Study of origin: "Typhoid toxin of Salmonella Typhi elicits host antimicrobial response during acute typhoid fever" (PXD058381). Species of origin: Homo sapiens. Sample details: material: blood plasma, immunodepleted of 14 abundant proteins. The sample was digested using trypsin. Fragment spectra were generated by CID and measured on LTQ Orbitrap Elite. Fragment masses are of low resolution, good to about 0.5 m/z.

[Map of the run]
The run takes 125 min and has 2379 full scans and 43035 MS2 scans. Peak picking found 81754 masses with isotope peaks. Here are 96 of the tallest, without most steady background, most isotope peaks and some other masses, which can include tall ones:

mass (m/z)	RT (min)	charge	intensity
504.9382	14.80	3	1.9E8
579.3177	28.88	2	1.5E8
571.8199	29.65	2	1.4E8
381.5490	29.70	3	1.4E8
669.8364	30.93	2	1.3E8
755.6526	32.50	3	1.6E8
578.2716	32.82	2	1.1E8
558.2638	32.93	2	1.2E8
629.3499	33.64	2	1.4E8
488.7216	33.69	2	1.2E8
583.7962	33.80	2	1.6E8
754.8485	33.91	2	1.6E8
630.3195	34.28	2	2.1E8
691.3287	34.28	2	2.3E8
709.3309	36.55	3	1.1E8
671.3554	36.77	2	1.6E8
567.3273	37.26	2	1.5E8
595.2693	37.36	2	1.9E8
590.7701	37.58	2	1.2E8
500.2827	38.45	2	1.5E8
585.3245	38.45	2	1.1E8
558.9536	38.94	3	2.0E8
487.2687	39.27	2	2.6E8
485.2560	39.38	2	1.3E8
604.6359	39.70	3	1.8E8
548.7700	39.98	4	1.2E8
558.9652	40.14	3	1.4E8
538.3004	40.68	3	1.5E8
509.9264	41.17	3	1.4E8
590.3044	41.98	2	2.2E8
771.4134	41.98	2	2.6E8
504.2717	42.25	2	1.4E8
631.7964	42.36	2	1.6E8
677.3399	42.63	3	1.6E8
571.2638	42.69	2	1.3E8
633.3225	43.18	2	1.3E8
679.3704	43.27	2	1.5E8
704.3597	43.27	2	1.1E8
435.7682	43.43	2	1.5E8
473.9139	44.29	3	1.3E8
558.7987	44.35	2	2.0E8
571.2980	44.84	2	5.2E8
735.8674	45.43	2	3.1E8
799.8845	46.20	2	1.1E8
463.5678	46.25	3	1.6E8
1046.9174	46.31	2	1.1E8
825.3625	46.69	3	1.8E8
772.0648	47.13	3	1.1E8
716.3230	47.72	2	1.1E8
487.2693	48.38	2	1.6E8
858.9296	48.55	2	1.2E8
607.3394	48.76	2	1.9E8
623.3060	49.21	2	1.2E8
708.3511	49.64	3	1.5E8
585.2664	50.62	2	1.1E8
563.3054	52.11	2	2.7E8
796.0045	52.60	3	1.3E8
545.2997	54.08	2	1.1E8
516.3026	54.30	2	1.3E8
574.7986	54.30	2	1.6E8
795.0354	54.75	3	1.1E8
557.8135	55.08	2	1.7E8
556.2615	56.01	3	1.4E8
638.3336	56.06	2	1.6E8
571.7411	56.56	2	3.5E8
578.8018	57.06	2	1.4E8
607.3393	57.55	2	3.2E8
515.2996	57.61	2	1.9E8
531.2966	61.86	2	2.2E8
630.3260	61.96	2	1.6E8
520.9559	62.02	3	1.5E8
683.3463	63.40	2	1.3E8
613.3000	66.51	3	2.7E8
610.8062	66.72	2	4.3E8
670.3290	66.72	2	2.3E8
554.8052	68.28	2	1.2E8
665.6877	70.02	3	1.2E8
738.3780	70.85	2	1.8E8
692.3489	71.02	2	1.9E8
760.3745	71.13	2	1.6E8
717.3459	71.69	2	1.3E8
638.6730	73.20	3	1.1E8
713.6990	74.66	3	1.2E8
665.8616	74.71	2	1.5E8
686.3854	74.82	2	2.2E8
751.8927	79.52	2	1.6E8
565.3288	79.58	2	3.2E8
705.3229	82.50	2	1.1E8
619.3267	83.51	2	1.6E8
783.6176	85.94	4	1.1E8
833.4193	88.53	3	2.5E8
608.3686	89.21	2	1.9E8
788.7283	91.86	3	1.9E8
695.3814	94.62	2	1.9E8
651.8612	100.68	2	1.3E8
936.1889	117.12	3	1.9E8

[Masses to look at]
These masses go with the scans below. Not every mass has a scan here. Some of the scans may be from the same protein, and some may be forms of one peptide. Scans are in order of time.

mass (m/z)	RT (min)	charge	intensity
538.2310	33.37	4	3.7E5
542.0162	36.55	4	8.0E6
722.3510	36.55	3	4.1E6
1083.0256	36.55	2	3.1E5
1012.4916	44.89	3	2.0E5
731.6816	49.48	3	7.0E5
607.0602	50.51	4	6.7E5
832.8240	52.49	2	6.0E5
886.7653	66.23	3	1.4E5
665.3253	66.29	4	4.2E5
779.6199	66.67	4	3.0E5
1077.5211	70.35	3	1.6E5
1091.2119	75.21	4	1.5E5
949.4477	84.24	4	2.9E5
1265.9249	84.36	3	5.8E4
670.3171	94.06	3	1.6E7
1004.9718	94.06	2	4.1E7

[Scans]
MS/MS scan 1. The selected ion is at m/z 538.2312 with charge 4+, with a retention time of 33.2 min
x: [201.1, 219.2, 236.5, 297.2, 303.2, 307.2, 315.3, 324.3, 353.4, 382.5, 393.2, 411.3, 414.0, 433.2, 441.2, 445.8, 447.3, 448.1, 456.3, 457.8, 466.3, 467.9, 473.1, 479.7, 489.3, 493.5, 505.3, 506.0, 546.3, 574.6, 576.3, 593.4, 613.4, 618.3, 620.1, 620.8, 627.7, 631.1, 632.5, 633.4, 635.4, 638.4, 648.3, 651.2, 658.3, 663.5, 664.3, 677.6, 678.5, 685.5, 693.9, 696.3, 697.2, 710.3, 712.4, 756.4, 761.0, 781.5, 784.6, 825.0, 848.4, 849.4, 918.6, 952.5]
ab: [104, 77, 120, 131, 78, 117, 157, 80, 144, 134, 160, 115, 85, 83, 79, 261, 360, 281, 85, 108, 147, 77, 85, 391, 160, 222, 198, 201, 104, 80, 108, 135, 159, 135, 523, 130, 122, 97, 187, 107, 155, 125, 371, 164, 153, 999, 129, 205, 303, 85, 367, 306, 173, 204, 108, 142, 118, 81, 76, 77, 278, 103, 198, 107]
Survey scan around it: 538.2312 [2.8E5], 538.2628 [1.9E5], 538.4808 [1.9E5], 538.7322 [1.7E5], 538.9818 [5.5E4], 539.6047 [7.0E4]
Annotation: 303.2: b2-H2O, 466.3: y8^2+, 546.3: y9^2+, 620.1: y10^2+, 632.5: y5, 663.5: y11^2+, 696.3: b5, 697.2: b5 M+1, 710.3: b11^2+, 825.0: b6
Leading candidate: C(+57.02)C(+57.02)PDYESFC(+57.02)AEVKDNKK
Est. probability: 90%
From: a variant or close relative of Proteoglycan 4 (PRG4, Q92954)

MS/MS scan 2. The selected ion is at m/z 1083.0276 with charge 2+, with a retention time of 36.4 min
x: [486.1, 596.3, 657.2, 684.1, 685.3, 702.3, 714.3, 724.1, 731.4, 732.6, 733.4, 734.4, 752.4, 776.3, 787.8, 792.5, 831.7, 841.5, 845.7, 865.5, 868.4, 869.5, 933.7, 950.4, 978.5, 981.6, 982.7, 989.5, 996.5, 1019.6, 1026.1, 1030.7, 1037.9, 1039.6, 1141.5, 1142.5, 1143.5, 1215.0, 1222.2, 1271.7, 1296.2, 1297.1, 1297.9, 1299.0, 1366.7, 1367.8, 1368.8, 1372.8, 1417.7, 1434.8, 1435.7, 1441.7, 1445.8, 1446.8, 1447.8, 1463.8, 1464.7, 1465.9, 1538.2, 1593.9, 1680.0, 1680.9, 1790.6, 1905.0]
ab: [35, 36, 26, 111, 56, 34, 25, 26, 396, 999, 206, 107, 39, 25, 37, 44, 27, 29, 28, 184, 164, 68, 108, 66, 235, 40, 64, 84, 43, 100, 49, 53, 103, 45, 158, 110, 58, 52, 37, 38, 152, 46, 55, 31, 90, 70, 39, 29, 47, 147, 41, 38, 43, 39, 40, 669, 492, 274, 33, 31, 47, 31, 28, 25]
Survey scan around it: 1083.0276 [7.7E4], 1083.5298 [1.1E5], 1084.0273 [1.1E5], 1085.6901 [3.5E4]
Annotation: 486.1: b4, 684.1: y11^2+, 685.3: b6-NH3, 702.3: b6, 714.3: y6-NH3, 731.4: y6, 732.6: y12^2+, 868.4: y7, 869.5: y7 M+1, 933.7: y15^2+, 981.6: y8, 1026.1: y17^2+, 1141.5: y9, 1142.5: y9 M+1, 1366.7: y11, 1367.8: y11 M+1, 1417.7: b12-NH3, 1434.8: b12, 1435.7: b12 M+1, 1445.8: y12-H2O, 1446.8: y12-H2O M+1, 1463.8: y12, 1464.7: y12 M+1
Leading candidate: NGQWSEPPKC(+57.02)LHPC(+57.02)VISR
Est. probability: 99%
From: Complement factor H (CFH, P08603) (or a close relative)

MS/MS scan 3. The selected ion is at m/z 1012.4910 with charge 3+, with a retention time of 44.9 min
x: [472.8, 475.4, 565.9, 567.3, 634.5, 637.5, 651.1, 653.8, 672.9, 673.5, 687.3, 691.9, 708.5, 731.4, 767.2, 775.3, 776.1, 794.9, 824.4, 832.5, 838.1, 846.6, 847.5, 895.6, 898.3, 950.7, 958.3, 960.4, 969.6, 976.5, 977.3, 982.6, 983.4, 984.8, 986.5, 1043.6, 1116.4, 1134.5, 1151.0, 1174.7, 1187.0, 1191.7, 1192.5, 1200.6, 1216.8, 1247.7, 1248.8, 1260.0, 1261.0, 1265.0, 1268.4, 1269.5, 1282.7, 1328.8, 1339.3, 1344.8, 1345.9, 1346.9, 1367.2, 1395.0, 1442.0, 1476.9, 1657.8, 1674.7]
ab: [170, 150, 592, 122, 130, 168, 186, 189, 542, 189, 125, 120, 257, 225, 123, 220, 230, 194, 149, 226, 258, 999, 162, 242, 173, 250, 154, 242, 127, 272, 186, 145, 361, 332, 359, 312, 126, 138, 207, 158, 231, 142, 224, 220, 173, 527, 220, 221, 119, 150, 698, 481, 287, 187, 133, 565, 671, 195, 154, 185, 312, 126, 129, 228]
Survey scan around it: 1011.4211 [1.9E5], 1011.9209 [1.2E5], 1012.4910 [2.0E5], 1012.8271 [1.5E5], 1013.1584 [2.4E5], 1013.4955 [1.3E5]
Annotation: 565.9: b9^2+, 637.5: y5, 672.9: y12^2+, 708.5: y6, 846.6: b14^2+, 950.7: y8, 1043.6: b18^2+, 1247.7: y11, 1248.8: y11 M+1, 1268.4: y22^2+, 1344.8: y12
Leading candidate: WTGRPTC(+57.02)RDTSC(+57.02)VNPPTVQNAYIVSR
Est. probability: 90%
From: Complement factor H (CFH, P08603)

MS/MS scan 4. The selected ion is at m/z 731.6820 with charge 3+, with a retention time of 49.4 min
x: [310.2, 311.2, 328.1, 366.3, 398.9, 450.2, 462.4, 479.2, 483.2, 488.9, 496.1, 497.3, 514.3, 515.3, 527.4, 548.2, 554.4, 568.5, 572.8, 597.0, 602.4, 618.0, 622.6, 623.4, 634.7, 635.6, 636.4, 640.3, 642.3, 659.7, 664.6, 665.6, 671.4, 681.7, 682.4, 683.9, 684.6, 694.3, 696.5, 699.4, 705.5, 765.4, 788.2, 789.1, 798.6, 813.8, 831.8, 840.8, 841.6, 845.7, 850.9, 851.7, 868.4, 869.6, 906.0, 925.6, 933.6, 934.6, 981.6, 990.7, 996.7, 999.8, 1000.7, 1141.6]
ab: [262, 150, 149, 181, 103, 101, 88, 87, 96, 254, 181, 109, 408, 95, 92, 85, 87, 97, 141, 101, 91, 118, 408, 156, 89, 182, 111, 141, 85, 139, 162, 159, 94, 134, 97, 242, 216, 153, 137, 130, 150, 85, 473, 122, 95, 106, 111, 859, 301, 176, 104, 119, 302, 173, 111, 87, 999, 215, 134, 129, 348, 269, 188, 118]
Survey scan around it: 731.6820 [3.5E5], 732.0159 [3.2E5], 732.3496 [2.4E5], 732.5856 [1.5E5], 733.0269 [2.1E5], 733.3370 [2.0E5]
Against scan 2, this peptide measures about 27.98 Da heavier. Shared peaks include that scan's y7, y8, y9, y11^2+ and y15^2+. Moved by the same mass: that scan's b4 to 514.3.
Annotation: 310.2: b3-H2O, 328.1: b3, 496.1: b4-H2O, 514.3: b4, 515.3: b4 M+1, 622.6: y15^3+, 635.6: y10^2+, 683.9: y11^2+, 840.8: y14^2+, 868.4: y7, 869.6: y7 M+1, 933.6: y15^2+, 981.6: y8, 1141.6: y9
Leading candidate: (+27.99)-NGQWSEPPKC(+57.02)LHPC(+57.02)VISR
Est. probability: 80%
From: Complement factor H (CFH, P08603) (or a close relative), if the peptide is right

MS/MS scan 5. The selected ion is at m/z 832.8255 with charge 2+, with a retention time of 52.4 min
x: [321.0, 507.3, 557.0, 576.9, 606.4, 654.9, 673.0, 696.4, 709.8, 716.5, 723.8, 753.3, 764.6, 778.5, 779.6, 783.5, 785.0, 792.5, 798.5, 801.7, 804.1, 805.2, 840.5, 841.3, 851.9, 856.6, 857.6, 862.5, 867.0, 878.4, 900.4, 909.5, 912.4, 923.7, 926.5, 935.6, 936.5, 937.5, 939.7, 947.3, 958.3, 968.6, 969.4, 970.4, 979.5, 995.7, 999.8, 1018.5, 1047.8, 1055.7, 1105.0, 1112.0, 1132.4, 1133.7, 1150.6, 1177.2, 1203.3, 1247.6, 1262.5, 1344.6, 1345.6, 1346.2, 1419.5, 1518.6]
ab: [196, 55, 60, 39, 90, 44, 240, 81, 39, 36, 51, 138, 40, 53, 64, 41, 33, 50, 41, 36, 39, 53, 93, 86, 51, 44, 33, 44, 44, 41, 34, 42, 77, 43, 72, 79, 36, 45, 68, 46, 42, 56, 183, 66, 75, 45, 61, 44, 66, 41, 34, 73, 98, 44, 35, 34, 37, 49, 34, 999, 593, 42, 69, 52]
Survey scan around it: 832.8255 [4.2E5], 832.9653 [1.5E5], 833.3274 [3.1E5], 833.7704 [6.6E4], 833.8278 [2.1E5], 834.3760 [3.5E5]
Annotation: 321.0: b2, 606.4: y5, 673.0: y11^2+, 696.4: b5, 753.3: y6, 840.5: y7, 912.4: b7, 969.4: y8, 970.4: y8 M+1, 1132.4: y9, 1247.6: y10, 1344.6: y11, 1345.6: y11 M+1, 1419.5: b11, 1518.6: b12
Leading candidate: C(+57.02)C(+57.02)PDYESFC(+57.02)AEVK
Est. probability: 99%
From: a variant or close relative of Proteoglycan 4 (PRG4, Q92954)

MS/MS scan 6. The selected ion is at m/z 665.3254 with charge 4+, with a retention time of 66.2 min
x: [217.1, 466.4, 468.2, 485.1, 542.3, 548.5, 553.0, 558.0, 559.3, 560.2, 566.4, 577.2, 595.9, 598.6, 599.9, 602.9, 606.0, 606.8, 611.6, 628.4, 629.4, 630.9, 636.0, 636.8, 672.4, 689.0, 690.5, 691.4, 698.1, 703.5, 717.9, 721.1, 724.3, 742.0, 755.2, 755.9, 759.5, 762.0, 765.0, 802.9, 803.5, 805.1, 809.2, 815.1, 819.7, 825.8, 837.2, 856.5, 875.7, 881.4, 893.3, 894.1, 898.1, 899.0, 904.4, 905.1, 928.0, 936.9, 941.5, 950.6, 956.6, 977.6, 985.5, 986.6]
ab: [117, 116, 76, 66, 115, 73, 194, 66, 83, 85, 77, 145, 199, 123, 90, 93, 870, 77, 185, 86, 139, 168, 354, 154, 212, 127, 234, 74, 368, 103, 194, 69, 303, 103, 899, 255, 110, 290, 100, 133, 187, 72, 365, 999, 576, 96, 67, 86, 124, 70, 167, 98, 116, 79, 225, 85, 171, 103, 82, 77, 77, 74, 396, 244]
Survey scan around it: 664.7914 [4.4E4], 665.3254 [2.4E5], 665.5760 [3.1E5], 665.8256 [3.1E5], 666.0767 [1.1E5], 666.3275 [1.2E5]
Annotation: 217.1: b2, 577.2: b5, 595.9: y15^3+, 606.0: y10^2+, 690.5: b6, 691.4: b6 M+1, 698.1: y12^2+, 755.2: y13^2+, 815.1: y21^3+, 819.7: y14^2+, 856.5: b8-H2O, 875.7: b16^2+, 893.3: y15^2+, 936.9: y16^2+, 985.5: y17^2+
Leading candidate: TDC(+57.02)LSLPSFENAIPM(+15.99)GEKKDVYK
Est. probability: 90%
From: Complement factor H (CFH, P08603)

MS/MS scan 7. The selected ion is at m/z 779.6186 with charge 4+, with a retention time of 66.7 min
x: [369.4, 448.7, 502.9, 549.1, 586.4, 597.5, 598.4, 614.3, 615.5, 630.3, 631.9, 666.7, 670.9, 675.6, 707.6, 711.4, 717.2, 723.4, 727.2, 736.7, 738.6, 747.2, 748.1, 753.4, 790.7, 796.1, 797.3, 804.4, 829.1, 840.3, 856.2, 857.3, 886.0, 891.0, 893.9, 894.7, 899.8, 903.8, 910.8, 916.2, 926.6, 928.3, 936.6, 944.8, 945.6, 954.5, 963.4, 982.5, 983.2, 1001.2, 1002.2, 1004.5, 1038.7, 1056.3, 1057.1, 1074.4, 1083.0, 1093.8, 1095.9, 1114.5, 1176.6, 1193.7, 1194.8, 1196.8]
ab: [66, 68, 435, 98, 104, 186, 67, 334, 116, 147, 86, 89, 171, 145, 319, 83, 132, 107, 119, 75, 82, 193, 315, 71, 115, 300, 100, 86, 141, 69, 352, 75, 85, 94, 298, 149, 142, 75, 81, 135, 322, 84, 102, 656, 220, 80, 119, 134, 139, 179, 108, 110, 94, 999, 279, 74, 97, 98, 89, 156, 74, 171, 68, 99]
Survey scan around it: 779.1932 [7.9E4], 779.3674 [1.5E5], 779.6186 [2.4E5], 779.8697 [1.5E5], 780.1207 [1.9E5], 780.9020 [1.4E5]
Annotation: 369.4: y3, 502.9: y8^2+, 614.3: b10^2+, 630.3: y5, 736.7: b19^3+, 944.8: y16^2+, 982.5: b17^2+, 1001.2: y17^2+, 1004.5: y8, 1056.3: b18^2+, 1083.0: y18^2+, 1114.5: b9
Leading candidate: RFEPC(+57.02)SSSYLPLRPSEGFPNYC(+57.02)TPPR isolated at M+1
Est. probability: 50%
Other candidates: RFEPC(+57.02)SSSYLPLRPSEGFPN(+0.98)YC(+57.02)TPPR (confidence 10%); RFEPC(+57.02)SSSYLPLR(+0.98)PSEGFPNYC(+57.02)TPPR (confidence 5%)
From: Keratinocyte proline-rich protein (KPRP, Q5T749) (or a close relative), a common contaminant, if the peptide is right

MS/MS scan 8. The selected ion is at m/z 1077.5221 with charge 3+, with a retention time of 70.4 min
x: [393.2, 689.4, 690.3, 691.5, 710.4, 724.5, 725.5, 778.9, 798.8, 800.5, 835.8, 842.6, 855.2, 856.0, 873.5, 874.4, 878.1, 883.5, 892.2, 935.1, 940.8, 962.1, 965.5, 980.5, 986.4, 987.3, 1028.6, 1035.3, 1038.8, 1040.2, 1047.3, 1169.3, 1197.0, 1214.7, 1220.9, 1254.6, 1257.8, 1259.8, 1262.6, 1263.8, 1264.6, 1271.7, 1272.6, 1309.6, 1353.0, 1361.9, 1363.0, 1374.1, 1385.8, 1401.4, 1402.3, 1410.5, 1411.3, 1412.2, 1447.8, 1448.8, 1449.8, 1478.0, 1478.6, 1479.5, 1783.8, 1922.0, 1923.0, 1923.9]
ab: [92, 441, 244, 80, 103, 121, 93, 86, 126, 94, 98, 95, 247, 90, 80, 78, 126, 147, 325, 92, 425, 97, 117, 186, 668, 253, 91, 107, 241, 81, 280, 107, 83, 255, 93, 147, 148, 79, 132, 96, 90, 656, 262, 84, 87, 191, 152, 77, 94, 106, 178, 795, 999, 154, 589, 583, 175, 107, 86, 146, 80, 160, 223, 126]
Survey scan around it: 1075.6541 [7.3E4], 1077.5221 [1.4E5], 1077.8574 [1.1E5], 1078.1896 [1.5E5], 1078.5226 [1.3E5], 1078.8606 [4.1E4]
Annotation: 393.2: b3-H2O, 689.4: y6, 690.3: y6 M+1, 724.5: y13^2+, 835.8: b14^2+, 873.5: y8, 892.2: b15^2+, 940.8: b16^2+ or y25^3+, 965.5: b8, 986.4: y26^3+, 1028.6: b27^3+, 1214.7: b21^2+, 1309.6: b11, 1361.9: y24^2+, 1401.4: y25-H2O^2+, 1410.5: y25^2+, 1447.8: y13, 1448.8: y13 M+1, 1478.6: y26^2+ or b26^2+
Leading candidate: WSHPPSC(+57.02)IKTDC(+57.02)LSLPSFENAIPMGEKK isolated at M+1
Est. probability: 80%
From: Complement factor H (CFH, P08603), if the peptide is right

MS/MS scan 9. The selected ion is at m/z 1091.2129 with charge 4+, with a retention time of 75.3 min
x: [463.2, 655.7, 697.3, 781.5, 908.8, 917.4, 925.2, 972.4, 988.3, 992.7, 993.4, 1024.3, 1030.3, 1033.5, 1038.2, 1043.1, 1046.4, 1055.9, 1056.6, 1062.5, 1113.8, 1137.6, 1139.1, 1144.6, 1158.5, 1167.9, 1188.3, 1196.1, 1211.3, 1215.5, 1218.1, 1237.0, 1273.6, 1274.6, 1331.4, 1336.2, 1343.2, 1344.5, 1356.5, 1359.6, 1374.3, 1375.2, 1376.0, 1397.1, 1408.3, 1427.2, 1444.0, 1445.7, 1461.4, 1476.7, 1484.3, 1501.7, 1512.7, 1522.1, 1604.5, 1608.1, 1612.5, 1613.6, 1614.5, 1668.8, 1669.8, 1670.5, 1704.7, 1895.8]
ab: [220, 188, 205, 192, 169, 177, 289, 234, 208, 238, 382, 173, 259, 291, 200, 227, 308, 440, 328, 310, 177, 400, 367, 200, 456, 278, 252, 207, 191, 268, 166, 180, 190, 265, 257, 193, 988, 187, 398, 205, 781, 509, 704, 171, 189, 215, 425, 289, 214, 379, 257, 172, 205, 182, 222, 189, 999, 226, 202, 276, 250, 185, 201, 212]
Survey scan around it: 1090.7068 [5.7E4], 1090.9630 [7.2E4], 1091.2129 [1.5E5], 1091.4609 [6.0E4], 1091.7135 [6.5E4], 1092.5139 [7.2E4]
Annotation: 463.2: b8^2+, 697.3: y5, 925.2: b8, 988.3: y8, 1043.1: y27^3+, 1137.6: b10, 1158.5: y10, 1273.6: y11, 1374.3: y24^2+, 1476.7: b13, 1612.5: y28^2+, 1668.8: y29^2+, 1704.7: y15
Leading candidate: HVDGDQC(+57.02)LVLPLEHPC(+57.02)ASLC(+57.02)C(+57.02)GHGTC(+57.02)IDGIGSFSC(+57.02)DC(+57.02)R isolated at M+2
Est. probability: 90%
From: Vitamin K-dependent protein C (PROC, P04070)

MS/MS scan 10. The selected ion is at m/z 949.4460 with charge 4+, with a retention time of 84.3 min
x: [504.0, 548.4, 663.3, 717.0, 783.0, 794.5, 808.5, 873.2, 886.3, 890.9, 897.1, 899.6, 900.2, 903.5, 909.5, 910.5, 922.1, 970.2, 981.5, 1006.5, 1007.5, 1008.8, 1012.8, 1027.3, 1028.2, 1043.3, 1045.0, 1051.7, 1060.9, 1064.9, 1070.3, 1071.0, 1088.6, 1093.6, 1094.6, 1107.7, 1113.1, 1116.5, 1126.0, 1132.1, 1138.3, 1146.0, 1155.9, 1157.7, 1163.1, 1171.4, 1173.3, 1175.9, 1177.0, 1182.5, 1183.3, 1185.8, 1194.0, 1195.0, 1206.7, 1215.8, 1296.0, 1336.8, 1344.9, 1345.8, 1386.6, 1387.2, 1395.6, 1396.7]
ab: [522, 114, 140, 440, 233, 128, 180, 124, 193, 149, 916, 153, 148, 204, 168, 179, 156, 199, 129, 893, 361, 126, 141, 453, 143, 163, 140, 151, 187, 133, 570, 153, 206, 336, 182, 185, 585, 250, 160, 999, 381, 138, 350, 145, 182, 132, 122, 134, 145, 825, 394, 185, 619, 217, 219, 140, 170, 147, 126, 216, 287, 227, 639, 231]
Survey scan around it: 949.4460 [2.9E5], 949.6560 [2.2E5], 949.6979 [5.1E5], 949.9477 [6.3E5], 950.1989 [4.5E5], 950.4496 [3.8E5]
Annotation: 504.0: y8^2+, 548.4: y4, 663.3: y5, 794.5: y6, 897.1: b25^3+, 903.5: b10, 909.5: y7, 1006.5: y8, 1007.5: y8 M+1, 1027.3: y26^3+, 1043.3: b20^2+, 1070.3: y27^3+, 1093.6: y28^3+, 1107.7: y9 or b21-H2O^2+, 1116.5: b21^2+, 1182.5: b22^2+, 1194.0: y32^3+, 1206.7: y10, 1344.9: b25^2+, 1395.6: b26^2+
Leading candidate: SEDAGGAEGETPHMLLRPHVFMPEVTPDMDYLPR
Est. probability: 99%
From: Proteoglycan 4 (PRG4, Q92954)

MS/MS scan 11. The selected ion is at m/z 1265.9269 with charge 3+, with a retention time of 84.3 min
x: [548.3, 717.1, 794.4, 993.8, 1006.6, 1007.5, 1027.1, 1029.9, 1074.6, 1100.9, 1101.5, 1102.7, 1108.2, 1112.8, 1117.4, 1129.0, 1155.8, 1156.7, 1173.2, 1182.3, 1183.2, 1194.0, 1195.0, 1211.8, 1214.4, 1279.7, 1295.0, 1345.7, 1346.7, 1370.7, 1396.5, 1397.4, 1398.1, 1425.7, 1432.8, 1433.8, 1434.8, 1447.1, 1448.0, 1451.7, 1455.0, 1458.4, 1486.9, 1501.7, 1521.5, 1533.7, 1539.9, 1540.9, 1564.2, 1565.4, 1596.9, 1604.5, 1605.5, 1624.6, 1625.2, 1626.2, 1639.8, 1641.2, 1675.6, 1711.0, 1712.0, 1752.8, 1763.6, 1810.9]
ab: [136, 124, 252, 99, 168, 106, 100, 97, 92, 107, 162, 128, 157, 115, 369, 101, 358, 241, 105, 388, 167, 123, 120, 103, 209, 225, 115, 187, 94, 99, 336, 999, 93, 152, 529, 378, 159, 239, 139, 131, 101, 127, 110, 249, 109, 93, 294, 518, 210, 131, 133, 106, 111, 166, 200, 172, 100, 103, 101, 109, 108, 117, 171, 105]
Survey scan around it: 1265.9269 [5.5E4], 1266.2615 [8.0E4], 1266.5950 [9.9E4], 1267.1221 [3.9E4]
Annotation: 548.3: y4, 717.1: y12^2+ or b8, 794.4: y6, 993.8: b19^2+, 1006.6: y8, 1007.5: y8 M+1, 1027.1: y26^3+, 1100.9: y18^2+, 1101.5: b12, 1102.7: b12 M+1, 1112.8: y29^3+, 1173.2: b22-H2O^2+, 1182.3: b22^2+, 1396.5: y23^2+, 1432.8: y12, 1433.8: y12 M+1, 1447.1: y24^2+, 1501.7: b28^2+, 1539.9: y26^2+, 1604.5: y27^2+, 1624.6: b30^2+, 1639.8: y28^2+, 1711.0: y14, 1712.0: y14 M+1, 1810.9: b33^2+
Leading candidate: SEDAGGAEGETPHMLLRPHVFMPEVTPDMDYLPR isolated at M+1
Est. probability: 50%
Other candidates: SEDAGGAEGETPHMLLR(+0.98)PHVFMPEVTPDMDYLPR (confidence 30%)
From: Proteoglycan 4 (PRG4, Q92954), if the peptide is right

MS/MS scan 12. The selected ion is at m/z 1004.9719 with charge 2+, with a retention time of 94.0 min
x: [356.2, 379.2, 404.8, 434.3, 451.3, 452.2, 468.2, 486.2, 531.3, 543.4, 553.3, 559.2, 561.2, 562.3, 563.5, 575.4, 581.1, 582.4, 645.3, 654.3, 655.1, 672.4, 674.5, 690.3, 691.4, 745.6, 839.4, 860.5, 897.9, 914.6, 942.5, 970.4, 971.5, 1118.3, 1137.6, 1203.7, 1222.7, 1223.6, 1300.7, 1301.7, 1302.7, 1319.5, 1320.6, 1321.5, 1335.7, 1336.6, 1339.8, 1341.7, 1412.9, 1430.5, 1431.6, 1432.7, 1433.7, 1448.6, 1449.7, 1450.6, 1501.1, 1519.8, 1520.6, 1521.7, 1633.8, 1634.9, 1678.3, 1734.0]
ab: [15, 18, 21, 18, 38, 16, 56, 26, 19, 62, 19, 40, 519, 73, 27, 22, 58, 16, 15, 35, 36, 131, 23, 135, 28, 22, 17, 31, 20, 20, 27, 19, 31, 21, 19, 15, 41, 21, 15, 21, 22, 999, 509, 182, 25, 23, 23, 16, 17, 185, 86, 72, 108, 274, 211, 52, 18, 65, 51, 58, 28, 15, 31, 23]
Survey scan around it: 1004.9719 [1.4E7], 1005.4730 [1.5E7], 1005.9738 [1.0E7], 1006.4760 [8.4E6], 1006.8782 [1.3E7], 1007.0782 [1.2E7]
Annotation: 543.4: y5-H2O, 559.2: b5-H2O, 561.2: y5, 562.3: y5 M+1, 672.4: b6-H2O, 674.5: y6, 690.3: b6, 691.4: b6 M+1, 970.4: y9-H2O, 971.5: y9-NH3, 1222.7: y11, 1223.6: y11 M+1, 1301.7: y12-H2O, 1302.7: y12-NH3, 1319.5: y12, 1320.6: y12 M+1, 1335.7: b12, 1336.6: b12 M+1, 1430.5: b13-H2O, 1448.6: b13, 1449.7: b13 M+1, 1519.8: y14, 1520.6: y14 M+1
Leading candidate: TDC(+57.02)LSLPSFENAIPMGEK
Est. probability: 90%
From: Complement factor H (CFH, P08603)

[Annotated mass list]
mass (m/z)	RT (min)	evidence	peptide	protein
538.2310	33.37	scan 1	C(+57.02)C(+57.02)PDYESFC(+57.02)AEVKDNKK	a variant or close relative of PRG4
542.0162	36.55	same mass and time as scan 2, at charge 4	NGQWSEPPKC(+57.02)LHPC(+57.02)VISR	CFH (or a close relative)
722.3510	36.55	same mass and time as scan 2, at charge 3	NGQWSEPPKC(+57.02)LHPC(+57.02)VISR	CFH (or a close relative)
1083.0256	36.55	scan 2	NGQWSEPPKC(+57.02)LHPC(+57.02)VISR	CFH (or a close relative)
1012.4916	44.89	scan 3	WTGRPTC(+57.02)RDTSC(+57.02)VNPPTVQNAYIVSR	CFH
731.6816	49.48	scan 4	(+27.99)-NGQWSEPPKC(+57.02)LHPC(+57.02)VISR (uncertain)	CFH (or a close relative), if the peptide is right
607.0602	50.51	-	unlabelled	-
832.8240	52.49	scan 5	C(+57.02)C(+57.02)PDYESFC(+57.02)AEVK	a variant or close relative of PRG4
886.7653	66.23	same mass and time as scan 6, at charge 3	TDC(+57.02)LSLPSFENAIPM(+15.99)GEKKDVYK	CFH
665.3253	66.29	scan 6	TDC(+57.02)LSLPSFENAIPM(+15.99)GEKKDVYK	CFH
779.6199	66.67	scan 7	RFEPC(+57.02)SSSYLPLRPSEGFPNYC(+57.02)TPPR isolated at M+1 (uncertain)	KPRP (or a close relative), a contaminant, if the peptide is right
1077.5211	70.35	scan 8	WSHPPSC(+57.02)IKTDC(+57.02)LSLPSFENAIPMGEKK isolated at M+1 (uncertain)	CFH, if the peptide is right
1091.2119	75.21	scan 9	HVDGDQC(+57.02)LVLPLEHPC(+57.02)ASLC(+57.02)C(+57.02)GHGTC(+57.02)IDGIGSFSC(+57.02)DC(+57.02)R isolated at M+2	PROC
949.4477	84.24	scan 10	SEDAGGAEGETPHMLLRPHVFMPEVTPDMDYLPR	PRG4
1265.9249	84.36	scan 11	SEDAGGAEGETPHMLLRPHVFMPEVTPDMDYLPR isolated at M+1 (uncertain)	PRG4, if the peptide is right
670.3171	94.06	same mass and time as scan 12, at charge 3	TDC(+57.02)LSLPSFENAIPMGEK	CFH
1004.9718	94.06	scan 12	TDC(+57.02)LSLPSFENAIPMGEK	CFH

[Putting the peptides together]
- Scans 1, 5 and 10: 3 peptides of Proteoglycan 4 (PRG4, Q92954) or of its close relatives. Scan 11 may belong here too.
- Scans 2, 3, 6 and 12: 4 peptides of Complement factor H (CFH, P08603). These scans cover residues 987-1009, 1037-1062 and 1154-1171 of its 1231 residues. 1 of the peptides could also come from a close relative. Scans 4 and 8 may belong here too.